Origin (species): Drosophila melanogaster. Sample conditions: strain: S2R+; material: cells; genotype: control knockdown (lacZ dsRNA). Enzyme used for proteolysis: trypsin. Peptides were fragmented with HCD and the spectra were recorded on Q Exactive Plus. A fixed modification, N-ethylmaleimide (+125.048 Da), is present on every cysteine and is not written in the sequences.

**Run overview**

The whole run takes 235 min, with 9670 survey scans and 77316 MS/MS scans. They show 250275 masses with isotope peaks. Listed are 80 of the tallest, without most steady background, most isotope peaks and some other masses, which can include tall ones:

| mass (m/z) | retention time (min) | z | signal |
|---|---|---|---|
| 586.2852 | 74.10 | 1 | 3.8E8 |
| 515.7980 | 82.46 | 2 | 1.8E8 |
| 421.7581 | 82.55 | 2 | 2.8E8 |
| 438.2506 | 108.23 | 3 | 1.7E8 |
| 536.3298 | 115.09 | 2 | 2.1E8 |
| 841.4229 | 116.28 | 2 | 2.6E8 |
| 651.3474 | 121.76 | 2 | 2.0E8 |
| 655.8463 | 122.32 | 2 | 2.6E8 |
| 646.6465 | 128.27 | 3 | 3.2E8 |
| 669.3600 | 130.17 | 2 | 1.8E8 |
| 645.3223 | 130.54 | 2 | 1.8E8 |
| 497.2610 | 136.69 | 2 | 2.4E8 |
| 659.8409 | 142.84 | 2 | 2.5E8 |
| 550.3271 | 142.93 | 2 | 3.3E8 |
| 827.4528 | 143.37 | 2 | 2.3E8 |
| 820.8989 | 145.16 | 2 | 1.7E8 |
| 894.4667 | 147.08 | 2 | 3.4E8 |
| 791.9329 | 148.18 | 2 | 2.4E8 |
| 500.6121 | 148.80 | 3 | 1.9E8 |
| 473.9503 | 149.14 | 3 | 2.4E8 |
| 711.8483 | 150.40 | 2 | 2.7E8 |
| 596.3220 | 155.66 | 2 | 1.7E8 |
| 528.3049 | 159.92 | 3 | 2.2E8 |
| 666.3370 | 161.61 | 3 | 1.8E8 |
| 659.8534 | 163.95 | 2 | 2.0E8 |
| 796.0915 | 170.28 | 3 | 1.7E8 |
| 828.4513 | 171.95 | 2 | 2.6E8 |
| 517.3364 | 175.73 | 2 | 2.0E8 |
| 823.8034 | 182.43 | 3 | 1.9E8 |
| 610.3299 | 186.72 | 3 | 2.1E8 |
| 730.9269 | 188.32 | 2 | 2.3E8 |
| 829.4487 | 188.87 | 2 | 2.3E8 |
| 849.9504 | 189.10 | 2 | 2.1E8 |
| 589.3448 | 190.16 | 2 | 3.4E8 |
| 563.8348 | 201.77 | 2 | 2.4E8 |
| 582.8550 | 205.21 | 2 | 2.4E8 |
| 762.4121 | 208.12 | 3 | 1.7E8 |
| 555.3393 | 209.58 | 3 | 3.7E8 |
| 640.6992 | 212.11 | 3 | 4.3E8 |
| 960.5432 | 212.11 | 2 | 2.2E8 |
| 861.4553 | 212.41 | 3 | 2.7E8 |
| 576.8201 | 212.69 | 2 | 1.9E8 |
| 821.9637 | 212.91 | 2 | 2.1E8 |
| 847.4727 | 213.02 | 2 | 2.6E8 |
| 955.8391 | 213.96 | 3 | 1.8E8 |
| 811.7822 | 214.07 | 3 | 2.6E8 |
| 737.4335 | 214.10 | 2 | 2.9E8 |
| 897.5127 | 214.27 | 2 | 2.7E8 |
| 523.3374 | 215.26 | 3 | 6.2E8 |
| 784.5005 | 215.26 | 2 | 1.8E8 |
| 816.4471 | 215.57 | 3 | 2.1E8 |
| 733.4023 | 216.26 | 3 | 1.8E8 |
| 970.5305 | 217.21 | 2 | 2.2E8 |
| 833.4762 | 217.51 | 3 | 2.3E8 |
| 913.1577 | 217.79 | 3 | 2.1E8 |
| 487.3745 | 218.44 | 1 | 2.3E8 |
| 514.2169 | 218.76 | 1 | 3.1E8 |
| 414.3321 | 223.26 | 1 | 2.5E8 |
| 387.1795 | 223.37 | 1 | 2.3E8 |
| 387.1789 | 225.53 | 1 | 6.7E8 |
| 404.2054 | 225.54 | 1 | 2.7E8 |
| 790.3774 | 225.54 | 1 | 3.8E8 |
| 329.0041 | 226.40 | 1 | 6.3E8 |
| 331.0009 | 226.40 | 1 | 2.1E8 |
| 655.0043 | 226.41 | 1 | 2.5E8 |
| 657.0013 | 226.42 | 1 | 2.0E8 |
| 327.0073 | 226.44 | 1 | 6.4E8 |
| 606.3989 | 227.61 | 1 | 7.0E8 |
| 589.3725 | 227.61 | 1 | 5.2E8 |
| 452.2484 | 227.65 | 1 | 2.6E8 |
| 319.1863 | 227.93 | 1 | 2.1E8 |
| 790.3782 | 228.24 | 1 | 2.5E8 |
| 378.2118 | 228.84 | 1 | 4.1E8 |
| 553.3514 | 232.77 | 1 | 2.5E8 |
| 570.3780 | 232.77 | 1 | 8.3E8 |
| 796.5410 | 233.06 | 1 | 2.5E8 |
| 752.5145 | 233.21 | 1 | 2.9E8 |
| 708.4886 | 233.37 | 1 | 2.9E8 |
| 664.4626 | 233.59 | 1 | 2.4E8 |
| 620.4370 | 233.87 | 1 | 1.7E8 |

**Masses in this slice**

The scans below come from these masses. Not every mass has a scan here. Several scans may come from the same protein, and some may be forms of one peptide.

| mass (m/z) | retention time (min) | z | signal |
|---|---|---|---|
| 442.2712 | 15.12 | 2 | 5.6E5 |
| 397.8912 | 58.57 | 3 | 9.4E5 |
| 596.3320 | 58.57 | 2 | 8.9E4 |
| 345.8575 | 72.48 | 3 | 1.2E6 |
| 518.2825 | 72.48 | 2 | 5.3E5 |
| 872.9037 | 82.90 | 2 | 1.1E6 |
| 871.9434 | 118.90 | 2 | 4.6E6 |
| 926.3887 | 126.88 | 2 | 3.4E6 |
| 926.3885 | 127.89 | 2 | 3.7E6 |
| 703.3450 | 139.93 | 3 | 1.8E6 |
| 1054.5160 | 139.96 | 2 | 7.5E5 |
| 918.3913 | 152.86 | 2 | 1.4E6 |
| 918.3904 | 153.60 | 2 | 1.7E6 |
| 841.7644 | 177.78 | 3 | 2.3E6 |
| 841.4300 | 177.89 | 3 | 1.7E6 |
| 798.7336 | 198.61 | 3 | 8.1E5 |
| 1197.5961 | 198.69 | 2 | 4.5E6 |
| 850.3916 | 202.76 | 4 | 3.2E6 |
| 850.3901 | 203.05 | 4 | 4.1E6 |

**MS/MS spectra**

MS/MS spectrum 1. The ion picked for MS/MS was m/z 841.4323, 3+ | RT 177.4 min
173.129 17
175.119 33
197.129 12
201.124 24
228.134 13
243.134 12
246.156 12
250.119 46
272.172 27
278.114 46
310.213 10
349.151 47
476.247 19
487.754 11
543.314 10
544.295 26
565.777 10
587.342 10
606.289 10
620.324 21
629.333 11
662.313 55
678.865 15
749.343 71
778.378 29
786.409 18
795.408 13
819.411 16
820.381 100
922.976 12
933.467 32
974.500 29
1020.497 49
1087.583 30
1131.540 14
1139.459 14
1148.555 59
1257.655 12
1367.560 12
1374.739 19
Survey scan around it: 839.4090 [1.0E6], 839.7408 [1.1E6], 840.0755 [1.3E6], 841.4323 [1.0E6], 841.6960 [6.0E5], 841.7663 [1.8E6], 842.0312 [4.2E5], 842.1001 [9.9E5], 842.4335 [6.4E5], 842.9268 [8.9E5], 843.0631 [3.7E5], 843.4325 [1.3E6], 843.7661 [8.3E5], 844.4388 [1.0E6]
Possible identities:
#1 KSGSGTM(+15.99)LPVISTVQSLASGETEAR (prob. 0.99)
From: Without children, isoform B (woc, A8JRE3)
Assigned peaks: 173.129 [internal IS-CO], 175.119 [y1], 197.129 [internal PV], 201.124 [internal IS], 228.134 [internal VQ], 246.156 [y2], 310.213 [internal LPV], 476.247 [y4], 487.754 [b10++], 544.295 [b11++], 565.777 [y11-H2O++], 629.333 [b13-H2O++], 662.313 [y6], 678.865 [b14-H2O++], 749.343 [y7], 778.378 [b8], 786.409 [b16-H2O++], 795.408 [b16++], 820.381 [y8], 933.467 [y9], 974.500 [b10], 1020.497 [y10], 1087.583 [b11], 1148.555 [y11], 1257.655 [b13-H2O], 1374.739 [b14]

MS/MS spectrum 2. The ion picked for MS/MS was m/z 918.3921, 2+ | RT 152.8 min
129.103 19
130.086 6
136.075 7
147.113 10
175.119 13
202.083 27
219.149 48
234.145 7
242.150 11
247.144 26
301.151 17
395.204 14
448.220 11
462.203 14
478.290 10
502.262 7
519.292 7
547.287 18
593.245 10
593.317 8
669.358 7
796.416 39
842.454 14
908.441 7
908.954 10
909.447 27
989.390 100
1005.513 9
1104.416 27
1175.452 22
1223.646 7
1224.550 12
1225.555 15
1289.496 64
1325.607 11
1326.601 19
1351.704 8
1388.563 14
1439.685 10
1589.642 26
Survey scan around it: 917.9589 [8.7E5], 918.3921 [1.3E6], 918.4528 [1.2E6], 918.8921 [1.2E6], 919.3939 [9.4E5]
Possible identities:
#1 FVSNVNADPCAMCSK (prob. 0.99)
From: Without children, isoform B (woc, A8JRE3)
Assigned peaks: 129.103 [y1-H2O], 130.086 [y1-NH3], 147.113 [y1], 202.083 [internal SN], 219.149 [a2], 234.145 [y2], 247.144 [b2], 301.151 [internal VSN], 448.220 [b4], 462.203 [y3], 519.292 [a5], 547.287 [b5], 593.245 [y4], 989.390 [y7], 1104.416 [y8], 1175.452 [y9], 1289.496 [y10], 1388.563 [y11], 1589.642 [y13]

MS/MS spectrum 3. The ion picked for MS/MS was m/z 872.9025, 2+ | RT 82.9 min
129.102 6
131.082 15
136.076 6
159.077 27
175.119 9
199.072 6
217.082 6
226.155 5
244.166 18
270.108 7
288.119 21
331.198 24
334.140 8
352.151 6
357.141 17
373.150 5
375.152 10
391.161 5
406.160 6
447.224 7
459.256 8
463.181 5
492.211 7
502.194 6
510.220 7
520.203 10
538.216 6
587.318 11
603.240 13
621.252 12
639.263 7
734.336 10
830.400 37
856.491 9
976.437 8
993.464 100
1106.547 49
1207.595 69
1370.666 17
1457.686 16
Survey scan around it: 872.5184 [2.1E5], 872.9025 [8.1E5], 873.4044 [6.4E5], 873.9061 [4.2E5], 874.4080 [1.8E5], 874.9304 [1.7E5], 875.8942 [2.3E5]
Possible identities:
#1 SAESYTIYNEQQSPK (prob. 0.99)
From: Without children, isoform B (woc, A8JRE3)
Assigned peaks: 129.102 [y1-H2O], 131.082 [a2], 136.076 [immonium Y], 159.077 [b2], 199.072 [internal ES-H2O], 217.082 [internal ES], 226.155 [y2-H2O], 244.166 [y2], 270.108 [b3-H2O], 288.119 [b3], 331.198 [y3], 334.140 [internal SYT-H2O], 352.151 [internal SYT], 357.141 [b4-H2O], 375.152 [b4], 459.256 [y4], 510.220 [a5], 520.203 [b5-H2O], 538.216 [b5], 587.318 [y5], 621.252 [b6-H2O], 639.263 [b6], 734.336 [b7-H2O], 830.400 [y7], 976.437 [y8-NH3], 993.464 [y8], 1106.547 [y9], 1207.595 [y10], 1370.666 [y11], 1457.686 [y12]

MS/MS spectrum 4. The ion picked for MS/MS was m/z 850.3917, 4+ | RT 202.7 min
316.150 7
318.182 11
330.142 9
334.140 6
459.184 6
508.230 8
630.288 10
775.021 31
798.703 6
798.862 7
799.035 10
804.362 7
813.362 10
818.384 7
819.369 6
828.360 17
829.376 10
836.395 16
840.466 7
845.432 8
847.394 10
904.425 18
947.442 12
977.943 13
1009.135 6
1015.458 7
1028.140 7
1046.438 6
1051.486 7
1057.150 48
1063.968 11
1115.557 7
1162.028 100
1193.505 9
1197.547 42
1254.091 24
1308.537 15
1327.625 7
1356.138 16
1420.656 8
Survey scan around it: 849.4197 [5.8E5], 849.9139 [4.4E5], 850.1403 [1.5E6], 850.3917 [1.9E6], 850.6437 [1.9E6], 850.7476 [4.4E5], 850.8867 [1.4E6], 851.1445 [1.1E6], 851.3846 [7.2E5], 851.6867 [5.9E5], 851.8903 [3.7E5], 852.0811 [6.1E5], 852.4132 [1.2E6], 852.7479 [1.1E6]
Possible identities:
#1 DISGGQEGFLAPVGDKDQFKDFCSQSCLR picked at isotope +1 (prob. 0.98)
From: Without children, isoform B (woc, A8JRE3)
Assigned peaks: 316.150 [b3], 318.182 [internal GFL], 330.142 [internal SGGQ], 334.140 [internal EGF], 775.021 [y18+++], 798.703 [y19+++], 799.035 [y19+++ 13C], 818.384 [y6], 836.395 [y20+++], 904.425 [y22+++], 947.442 [y23+++], 977.943 [y14++], 1009.135 [y25+++], 1028.140 [y26+++], 1046.438 [y7], 1057.150 [y27+++], 1063.968 [y16++], 1162.028 [y18++], 1193.505 [y8], 1197.547 [y19++], 1254.091 [y20++], 1308.537 [y9], 1327.625 [y21++], 1356.138 [y22++], 1420.656 [y23++]

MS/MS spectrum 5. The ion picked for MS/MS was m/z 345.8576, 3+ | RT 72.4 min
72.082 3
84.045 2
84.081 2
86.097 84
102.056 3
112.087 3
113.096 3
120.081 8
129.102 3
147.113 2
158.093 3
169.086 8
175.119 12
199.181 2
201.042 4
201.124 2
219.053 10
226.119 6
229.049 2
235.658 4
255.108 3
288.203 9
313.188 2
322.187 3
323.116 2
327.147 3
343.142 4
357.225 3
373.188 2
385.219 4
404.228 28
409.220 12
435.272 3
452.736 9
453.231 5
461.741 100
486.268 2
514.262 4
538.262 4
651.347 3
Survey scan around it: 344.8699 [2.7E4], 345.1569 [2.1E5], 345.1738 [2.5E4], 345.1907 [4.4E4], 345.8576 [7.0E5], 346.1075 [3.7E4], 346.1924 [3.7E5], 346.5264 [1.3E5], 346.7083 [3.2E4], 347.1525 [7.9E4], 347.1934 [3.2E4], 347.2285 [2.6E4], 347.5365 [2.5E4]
Possible identities:
#1 LDRIESFR (prob. 0.99)
From: Without children, isoform B (woc, A8JRE3)
Assigned peaks: 84.045 [immonium E-H2O], 86.097 [immonium L/I], 102.056 [immonium E], 112.087 [immonium R-NH3], 120.081 [immonium F], 158.093 [y1-NH3], 175.119 [y1], 201.124 [a2], 322.187 [y2], 357.225 [a3], 385.219 [b3], 404.228 [y6++], 409.220 [y3], 452.736 [y7-H2O++], 453.231 [y7-NH3++], 461.741 [y7++], 486.268 [internal RIES], 514.262 [internal DRIE], 538.262 [y4], 651.347 [y5]

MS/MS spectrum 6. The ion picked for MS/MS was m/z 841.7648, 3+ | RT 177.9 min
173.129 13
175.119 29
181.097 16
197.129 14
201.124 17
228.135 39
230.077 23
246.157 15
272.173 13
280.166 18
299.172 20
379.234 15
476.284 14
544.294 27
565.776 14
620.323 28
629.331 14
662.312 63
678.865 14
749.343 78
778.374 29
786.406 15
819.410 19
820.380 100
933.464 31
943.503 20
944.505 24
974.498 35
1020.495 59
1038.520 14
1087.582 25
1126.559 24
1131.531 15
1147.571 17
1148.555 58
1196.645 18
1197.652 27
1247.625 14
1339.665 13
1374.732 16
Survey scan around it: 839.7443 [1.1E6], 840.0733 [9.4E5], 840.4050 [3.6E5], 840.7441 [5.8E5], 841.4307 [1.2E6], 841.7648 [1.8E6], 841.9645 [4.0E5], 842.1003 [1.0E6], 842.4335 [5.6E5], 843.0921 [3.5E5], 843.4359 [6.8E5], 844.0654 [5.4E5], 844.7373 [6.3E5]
Possible identities:
#1 KSGSGTM(+15.99)LPVISTVQSLASGETEAR picked at isotope +1 (prob. 0.99)
From: Without children, isoform B (woc, A8JRE3)
Assigned peaks: 173.129 [internal IS-CO], 175.119 [y1], 197.129 [internal PV], 201.124 [internal IS], 228.135 [internal VQ], 246.157 [y2], 544.294 [b11++], 565.776 [y11-H2O++], 629.331 [b13-H2O++], 662.312 [y6], 678.865 [b14-H2O++], 749.343 [y7], 778.374 [b8], 786.406 [b16-H2O++], 820.380 [y8], 933.464 [y9], 974.498 [b10], 1020.495 [y10], 1087.582 [b11], 1131.531 [y11-NH3], 1148.555 [y11], 1247.625 [y12], 1374.732 [b14]

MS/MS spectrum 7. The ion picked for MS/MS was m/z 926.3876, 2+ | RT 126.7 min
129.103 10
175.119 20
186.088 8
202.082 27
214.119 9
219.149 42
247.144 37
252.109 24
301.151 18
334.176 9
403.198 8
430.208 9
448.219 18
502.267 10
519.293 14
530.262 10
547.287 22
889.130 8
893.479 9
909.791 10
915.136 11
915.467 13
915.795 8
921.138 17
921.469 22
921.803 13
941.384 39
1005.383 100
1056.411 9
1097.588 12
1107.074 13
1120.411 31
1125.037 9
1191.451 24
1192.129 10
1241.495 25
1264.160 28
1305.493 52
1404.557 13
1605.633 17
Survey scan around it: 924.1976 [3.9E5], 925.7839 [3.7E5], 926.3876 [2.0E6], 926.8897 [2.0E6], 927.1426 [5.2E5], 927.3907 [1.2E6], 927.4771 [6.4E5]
Relative to scan 2, this peptide measures about 15.99 Da heavier. Shared peaks include scan 2's b2, b4 and b5. Shifted by that mass: scan 2's y7 to 1005.383, y8 to 1120.411, y9 to 1191.451, y10 to 1305.493, y11 to 1404.557.
Possible identities:
#1 FVSNVNADPCAM(+15.99)CSK (prob. 0.99)
From: Without children, isoform B (woc, A8JRE3)
Assigned peaks: 129.103 [y1-H2O], 186.088 [internal NA], 202.082 [internal SN], 214.119 [internal NV], 219.149 [a2], 247.144 [b2], 301.151 [internal VSN], 334.176 [b3], 430.208 [b4-H2O], 448.219 [b4], 519.293 [a5], 530.262 [b5-NH3], 547.287 [b5], 941.384 [y7-CH4SO], 1005.383 [y7], 1056.411 [y8-CH4SO], 1120.411 [y8], 1191.451 [y9], 1241.495 [y10-CH4SO], 1305.493 [y10], 1404.557 [y11], 1605.633 [y13]

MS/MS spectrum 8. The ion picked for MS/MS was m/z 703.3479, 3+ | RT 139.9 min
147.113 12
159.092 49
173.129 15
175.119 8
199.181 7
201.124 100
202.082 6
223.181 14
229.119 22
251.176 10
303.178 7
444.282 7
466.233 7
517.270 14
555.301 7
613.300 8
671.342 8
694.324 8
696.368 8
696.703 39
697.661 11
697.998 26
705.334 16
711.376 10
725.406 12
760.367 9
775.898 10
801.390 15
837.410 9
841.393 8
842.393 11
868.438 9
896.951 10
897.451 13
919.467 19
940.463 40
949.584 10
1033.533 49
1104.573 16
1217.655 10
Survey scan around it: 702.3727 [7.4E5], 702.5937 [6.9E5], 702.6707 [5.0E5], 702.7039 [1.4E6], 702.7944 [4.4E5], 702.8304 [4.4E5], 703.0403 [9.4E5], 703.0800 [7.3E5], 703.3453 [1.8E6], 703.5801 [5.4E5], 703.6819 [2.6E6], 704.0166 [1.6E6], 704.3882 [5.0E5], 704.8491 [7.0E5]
Possible identities:
#1 DISGGQEGFLAPVGDKDQFK (prob. 0.99)
From: Without children, isoform B (woc, A8JRE3)
Assigned peaks: 147.113 [y1], 201.124 [a2], 202.082 [internal SGG], 229.119 [b2], 517.270 [y9++], 711.376 [y13++], 775.898 [y14++], 837.410 [y7], 868.438 [y16++], 896.951 [y17++], 897.451 [y17++ 13C], 940.463 [y18++], 1033.533 [y9], 1104.573 [y10], 1217.655 [y11]

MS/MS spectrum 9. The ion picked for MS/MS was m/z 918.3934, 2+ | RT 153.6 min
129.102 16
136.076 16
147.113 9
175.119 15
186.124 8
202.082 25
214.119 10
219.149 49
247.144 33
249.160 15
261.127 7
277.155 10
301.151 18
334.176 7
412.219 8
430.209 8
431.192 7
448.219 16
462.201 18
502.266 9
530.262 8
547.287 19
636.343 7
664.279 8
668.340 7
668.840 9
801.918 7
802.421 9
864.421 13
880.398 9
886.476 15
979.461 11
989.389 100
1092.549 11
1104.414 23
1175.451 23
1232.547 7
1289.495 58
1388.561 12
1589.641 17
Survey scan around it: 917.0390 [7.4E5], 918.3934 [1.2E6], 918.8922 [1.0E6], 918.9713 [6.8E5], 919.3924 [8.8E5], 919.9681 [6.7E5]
Same precursor as scan 2. Shared peaks include scan 2's y1, y3, y7, y8, y9, y10, y11 and y13.
Possible identities:
#1 FVSNVNADPCAMCSK (prob. 0.99)
From: Without children, isoform B (woc, A8JRE3)
Assigned peaks: 129.102 [y1-H2O], 147.113 [y1], 186.124 [internal NV-CO], 202.082 [internal SN], 214.119 [internal NV], 219.149 [a2], 247.144 [b2], 301.151 [internal VSN], 334.176 [b3], 430.209 [b4-H2O], 431.192 [b4-NH3], 448.219 [b4], 462.201 [y3], 530.262 [b5-NH3], 547.287 [b5], 664.279 [y5], 989.389 [y7], 1104.414 [y8], 1175.451 [y9], 1289.495 [y10], 1388.561 [y11], 1589.641 [y13]

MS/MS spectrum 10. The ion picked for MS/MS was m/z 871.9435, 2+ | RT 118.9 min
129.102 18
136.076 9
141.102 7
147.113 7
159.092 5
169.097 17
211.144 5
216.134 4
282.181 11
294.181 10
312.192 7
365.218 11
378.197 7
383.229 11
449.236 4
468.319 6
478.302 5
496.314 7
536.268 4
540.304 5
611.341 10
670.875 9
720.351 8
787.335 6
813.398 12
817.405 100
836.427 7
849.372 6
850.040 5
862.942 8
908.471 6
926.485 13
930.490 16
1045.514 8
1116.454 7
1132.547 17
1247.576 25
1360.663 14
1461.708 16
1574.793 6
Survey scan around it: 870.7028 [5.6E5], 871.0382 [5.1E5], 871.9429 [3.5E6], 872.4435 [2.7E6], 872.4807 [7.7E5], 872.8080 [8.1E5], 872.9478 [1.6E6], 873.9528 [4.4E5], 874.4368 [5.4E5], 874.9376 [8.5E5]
Possible identities:
#1 APLTLDSDLPPSSAGSSK (prob. 0.99)
From: Without children, isoform B (woc, A8JRE3)
Assigned peaks: 129.102 [y1-H2O], 141.102 [a2], 147.113 [y1], 169.097 [b2], 211.144 [internal PL], 216.134 [y2-H2O], 282.181 [b3], 294.181 [internal PLT-H2O], 312.192 [internal PLT], 365.218 [b4-H2O], 378.197 [y4], 383.229 [b4], 449.236 [y5], 468.319 [a5], 478.302 [b5-H2O], 496.314 [b5], 536.268 [y6], 540.304 [internal PLTLD], 611.341 [b6], 720.351 [y8], 813.398 [b8], 817.405 [y9], 836.427 [y17++], 862.942 [p-H2O++], 908.471 [b9-H2O], 926.485 [b9], 930.490 [y10], 1045.514 [y11], 1132.547 [y12], 1247.576 [y13], 1360.663 [y14], 1461.708 [y15], 1574.793 [y16]

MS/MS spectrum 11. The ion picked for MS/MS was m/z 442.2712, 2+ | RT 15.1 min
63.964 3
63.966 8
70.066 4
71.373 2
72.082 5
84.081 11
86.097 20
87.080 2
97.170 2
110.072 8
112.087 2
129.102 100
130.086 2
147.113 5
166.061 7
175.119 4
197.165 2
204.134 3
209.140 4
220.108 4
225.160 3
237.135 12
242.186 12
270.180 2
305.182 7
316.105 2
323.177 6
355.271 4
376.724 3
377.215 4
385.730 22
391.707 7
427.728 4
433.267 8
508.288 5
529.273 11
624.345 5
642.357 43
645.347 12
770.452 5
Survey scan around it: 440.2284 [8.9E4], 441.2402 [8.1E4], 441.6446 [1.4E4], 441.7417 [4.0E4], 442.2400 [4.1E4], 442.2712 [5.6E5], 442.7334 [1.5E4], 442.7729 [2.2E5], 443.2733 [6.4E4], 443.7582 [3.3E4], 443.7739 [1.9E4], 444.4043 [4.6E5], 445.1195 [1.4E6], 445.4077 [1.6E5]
Possible identities:
#1 LKLSHTGK (prob. 0.95)
From: Without children, isoform B (woc, A8JRE3)
Assigned peaks: 84.081 [immonium K-NH3], 86.097 [immonium L/I], 110.072 [immonium H], 129.102 [y1-H2O], 130.086 [y1-NH3], 147.113 [y1], 204.134 [y2], 225.160 [b2-NH3], 242.186 [b2], 305.182 [y3], 355.271 [b3], 376.724 [y7-H2O++], 377.215 [y7-NH3++], 385.730 [y7++], 433.267 [p-H2O++], 529.273 [y5], 624.345 [y6-H2O], 642.357 [y6], 770.452 [y7]

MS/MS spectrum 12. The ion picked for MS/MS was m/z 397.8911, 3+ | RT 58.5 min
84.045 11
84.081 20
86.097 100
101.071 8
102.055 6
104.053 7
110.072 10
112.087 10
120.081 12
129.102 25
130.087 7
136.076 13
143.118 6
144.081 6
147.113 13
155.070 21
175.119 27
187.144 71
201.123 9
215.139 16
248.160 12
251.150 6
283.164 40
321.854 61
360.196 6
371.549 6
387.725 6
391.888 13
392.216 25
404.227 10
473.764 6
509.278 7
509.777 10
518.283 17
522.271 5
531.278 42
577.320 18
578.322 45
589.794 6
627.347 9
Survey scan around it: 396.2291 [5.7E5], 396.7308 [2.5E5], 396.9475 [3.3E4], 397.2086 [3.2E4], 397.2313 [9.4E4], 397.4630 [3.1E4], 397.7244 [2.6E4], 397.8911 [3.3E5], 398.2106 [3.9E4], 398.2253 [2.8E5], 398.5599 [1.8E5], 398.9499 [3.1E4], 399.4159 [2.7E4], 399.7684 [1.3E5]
Possible identities:
#1 LDRIESFRR (prob. 0.90)
From: Without children, isoform B (woc, A8JRE3)
Assigned peaks: 84.045 [immonium E-H2O], 86.097 [immonium L/I], 102.055 [immonium E], 112.087 [immonium R-NH3], 120.081 [immonium F], 175.119 [y1], 201.123 [a2], 283.164 [y4++], 321.854 [y7+++], 360.196 [y8+++], 391.888 [p-H2O+++], 392.216 [p-NH3+++], 404.227 [y6++], 473.764 [y7-NH3++], 509.278 [b8++], 531.278 [y8-NH3++], 627.347 [b5]

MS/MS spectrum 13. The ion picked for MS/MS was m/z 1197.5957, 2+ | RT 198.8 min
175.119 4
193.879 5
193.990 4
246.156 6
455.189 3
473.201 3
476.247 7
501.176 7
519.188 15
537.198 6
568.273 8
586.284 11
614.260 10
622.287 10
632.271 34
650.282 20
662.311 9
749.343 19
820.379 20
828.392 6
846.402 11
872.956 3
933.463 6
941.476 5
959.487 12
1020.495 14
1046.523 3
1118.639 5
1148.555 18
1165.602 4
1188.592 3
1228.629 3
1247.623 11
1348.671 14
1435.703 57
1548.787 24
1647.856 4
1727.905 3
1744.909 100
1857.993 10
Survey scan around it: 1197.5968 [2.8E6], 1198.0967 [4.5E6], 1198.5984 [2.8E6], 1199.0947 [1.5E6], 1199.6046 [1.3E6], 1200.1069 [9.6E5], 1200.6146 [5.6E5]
Against scan 1, this peptide measures about 128.10 Da lighter. Recurring here: scan 1's y2, y4, y6, y7, y8, y9, y10 and y11. Shifted by that mass: scan 1's b8 to 650.282 (b7 here), b10 to 846.402 (b9 here), b11 to 959.487 (b10 here).
Possible identities:
#1 SGSGTM(+15.99)LPVISTVQSLASGETEAR (prob. 0.99)
From: Without children, isoform B (woc, A8JRE3)
Assigned peaks: 175.119 [y1], 246.156 [y2], 473.201 [b6-CH4SO], 476.247 [y4], 519.188 [b6-H2O], 537.198 [b6], 586.284 [b7-CH4SO], 622.287 [a7], 632.271 [b7-H2O], 650.282 [b7], 662.311 [y6], 749.343 [y7], 820.379 [y8], 828.392 [b9-H2O], 846.402 [b9], 872.956 [y17++], 933.463 [y9], 941.476 [b10-H2O], 959.487 [b10], 1020.495 [y10], 1046.523 [b11], 1148.555 [y11], 1165.602 [p-CH4SO++], 1188.592 [p-H2O++], 1228.629 [b13-H2O], 1247.623 [y12], 1348.671 [y13], 1435.703 [y14], 1548.787 [y15], 1647.856 [y16], 1744.909 [y17], 1857.993 [y18]

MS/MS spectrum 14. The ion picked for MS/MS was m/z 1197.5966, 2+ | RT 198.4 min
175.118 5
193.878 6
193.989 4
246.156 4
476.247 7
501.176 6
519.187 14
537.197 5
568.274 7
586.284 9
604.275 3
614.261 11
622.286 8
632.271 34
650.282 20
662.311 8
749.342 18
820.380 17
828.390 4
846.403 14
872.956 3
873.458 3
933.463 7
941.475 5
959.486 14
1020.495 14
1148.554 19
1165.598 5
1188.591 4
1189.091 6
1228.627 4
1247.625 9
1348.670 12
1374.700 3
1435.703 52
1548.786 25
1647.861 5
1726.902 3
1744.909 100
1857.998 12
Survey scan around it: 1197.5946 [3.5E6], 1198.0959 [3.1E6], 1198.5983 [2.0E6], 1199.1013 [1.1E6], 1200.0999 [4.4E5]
The same precursor as scan 13 and at about the same time. Shared peaks include that scan's y12, y13, y14, y15, y16, y17, y17++ and y18.
Possible identities:
#1 SGSGTM(+15.99)LPVISTVQSLASGETEAR (prob. 0.99)
From: Without children, isoform B (woc, A8JRE3)
Assigned peaks: 175.118 [y1], 246.156 [y2], 476.247 [y4], 519.187 [b6-H2O], 537.197 [b6], 586.284 [b7-CH4SO], 622.286 [a7], 632.271 [b7-H2O], 650.282 [b7], 662.311 [y6], 749.342 [y7], 820.380 [y8], 828.390 [b9-H2O], 846.403 [b9], 872.956 [y17++], 873.458 [y17++ 13C], 933.463 [y9], 941.475 [b10-H2O], 959.486 [b10], 1020.495 [y10], 1148.554 [y11], 1165.598 [p-CH4SO++], 1188.591 [p-H2O++], 1189.091 [p-NH3++], 1228.627 [b13-H2O], 1247.625 [y12], 1348.670 [y13], 1374.700 [b14], 1435.703 [y14], 1548.786 [y15], 1647.861 [y16], 1726.902 [y17-H2O], 1744.909 [y17], 1857.998 [y18]

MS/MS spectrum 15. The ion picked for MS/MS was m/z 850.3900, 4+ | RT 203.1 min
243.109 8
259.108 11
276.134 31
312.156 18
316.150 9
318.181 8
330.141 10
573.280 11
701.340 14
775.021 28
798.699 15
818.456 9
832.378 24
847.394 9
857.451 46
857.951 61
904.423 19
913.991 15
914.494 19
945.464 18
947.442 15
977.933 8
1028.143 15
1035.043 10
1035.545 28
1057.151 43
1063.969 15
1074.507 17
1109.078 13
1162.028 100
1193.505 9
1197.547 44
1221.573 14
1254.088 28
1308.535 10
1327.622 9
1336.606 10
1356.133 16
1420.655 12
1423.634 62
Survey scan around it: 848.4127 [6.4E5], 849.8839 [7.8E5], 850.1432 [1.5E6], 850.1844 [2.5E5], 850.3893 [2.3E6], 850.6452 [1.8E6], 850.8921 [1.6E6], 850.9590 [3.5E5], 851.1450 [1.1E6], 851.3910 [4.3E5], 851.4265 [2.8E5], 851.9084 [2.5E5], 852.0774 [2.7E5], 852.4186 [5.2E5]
Possible identities:
#1 DISGGQEGFLAPVGDKDQFKDFCSQSCLR picked at isotope +1 (prob. 0.75)
#2 DISGGQ(+0.98)EGFLAPVGDKDQFKDFCSQSCLR (prob. 0.15)
The extra dalton could be deamidation or an isotope peak.
From: Without children, isoform B (woc, A8JRE3)
Assigned peaks, taking the likeliest candidate: 243.109 [internal GGQ], 276.134 [internal QF], 316.150 [b3], 318.181 [internal GFL], 330.141 [internal SGGQ], 775.021 [y18+++], 798.699 [y19+++], 904.423 [y22+++], 947.442 [y23+++], 1028.143 [y26+++], 1057.151 [y27+++], 1063.969 [y16++], 1162.028 [y18++], 1193.505 [y8], 1197.547 [y19++], 1254.088 [y20++], 1308.535 [y9], 1327.622 [y21++], 1356.133 [y22++], 1420.655 [y23++]

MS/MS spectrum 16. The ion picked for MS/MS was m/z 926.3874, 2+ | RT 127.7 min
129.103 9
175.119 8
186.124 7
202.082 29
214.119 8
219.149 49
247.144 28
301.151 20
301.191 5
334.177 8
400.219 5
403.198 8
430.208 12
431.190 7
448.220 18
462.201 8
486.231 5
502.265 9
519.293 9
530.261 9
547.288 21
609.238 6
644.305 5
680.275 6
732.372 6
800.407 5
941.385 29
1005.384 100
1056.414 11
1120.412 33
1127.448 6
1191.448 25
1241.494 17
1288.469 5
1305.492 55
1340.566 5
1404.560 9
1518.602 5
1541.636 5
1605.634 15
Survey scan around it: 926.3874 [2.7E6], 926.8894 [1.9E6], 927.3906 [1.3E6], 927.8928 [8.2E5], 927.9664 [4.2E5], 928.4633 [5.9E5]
The same precursor as scan 7. The peaks in common include scan 7's b4, b5, y7, y8, y9, y10, y11 and y13.
Possible identities:
#1 FVSNVNADPCAM(+15.99)CSK (prob. 0.99)
From: Without children, isoform B (woc, A8JRE3)
Assigned peaks: 129.103 [y1-H2O], 186.124 [internal NV-CO], 202.082 [internal SN], 214.119 [internal NV], 219.149 [a2], 247.144 [b2], 301.151 [internal VSN], 334.177 [b3], 400.219 [internal VSNV], 430.208 [b4-H2O], 431.190 [b4-NH3], 448.220 [b4], 462.201 [y3], 519.293 [a5], 530.261 [b5-NH3], 547.288 [b5], 609.238 [y4], 644.305 [b6-NH3], 680.275 [y5], 732.372 [b7], 941.385 [y7-CH4SO], 1005.384 [y7], 1056.414 [y8-CH4SO], 1120.412 [y8], 1127.448 [y9-CH4SO], 1191.448 [y9], 1241.494 [y10-CH4SO], 1288.469 [y10-NH3], 1305.492 [y10], 1340.566 [y11-CH4SO], 1404.560 [y11], 1518.602 [y12], 1541.636 [y13-CH4SO], 1605.634 [y13]

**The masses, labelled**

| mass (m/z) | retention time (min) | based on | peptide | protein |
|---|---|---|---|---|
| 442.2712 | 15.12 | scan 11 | LKLSHTGK | woc |
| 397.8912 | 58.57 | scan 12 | LDRIESFRR | woc |
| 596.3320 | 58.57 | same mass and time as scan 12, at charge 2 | LDRIESFRR | woc |
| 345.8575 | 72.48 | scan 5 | LDRIESFR | woc |
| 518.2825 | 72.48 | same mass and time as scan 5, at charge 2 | LDRIESFR | woc |
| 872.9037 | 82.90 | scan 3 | SAESYTIYNEQQSPK | woc |
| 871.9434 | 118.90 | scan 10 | APLTLDSDLPPSSAGSSK | woc |
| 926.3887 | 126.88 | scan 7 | FVSNVNADPCAM(+15.99)CSK | woc |
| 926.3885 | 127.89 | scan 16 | FVSNVNADPCAM(+15.99)CSK | woc |
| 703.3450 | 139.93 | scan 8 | DISGGQEGFLAPVGDKDQFK | woc |
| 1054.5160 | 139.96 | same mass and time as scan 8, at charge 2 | DISGGQEGFLAPVGDKDQFK | woc |
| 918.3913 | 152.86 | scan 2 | FVSNVNADPCAMCSK | woc |
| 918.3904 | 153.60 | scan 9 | FVSNVNADPCAMCSK | woc |
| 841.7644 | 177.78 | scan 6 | KSGSGTM(+15.99)LPVISTVQSLASGETEAR picked at isotope +1 | woc |
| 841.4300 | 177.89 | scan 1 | KSGSGTM(+15.99)LPVISTVQSLASGETEAR | woc |
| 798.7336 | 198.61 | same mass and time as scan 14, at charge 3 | SGSGTM(+15.99)LPVISTVQSLASGETEAR | woc |
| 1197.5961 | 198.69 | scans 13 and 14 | SGSGTM(+15.99)LPVISTVQSLASGETEAR | woc |
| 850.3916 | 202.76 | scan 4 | DISGGQEGFLAPVGDKDQFKDFCSQSCLR picked at isotope +1 | woc |
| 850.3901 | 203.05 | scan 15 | DISGGQEGFLAPVGDKDQFKDFCSQSCLR picked at isotope +1 (uncertain) | woc |

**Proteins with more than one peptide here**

- Scans 1, 2, 3, 4, 5, 6, 7, 8, 9, 10, 11, 12, 13, 14, 15 and 16: 10 peptides of Without children, isoform B (woc, A8JRE3). These scans cover residues 636-644, 732-760, 810-824, 830-844, 953-970, 995-1002 and 1009-1033 of its 1703 residues.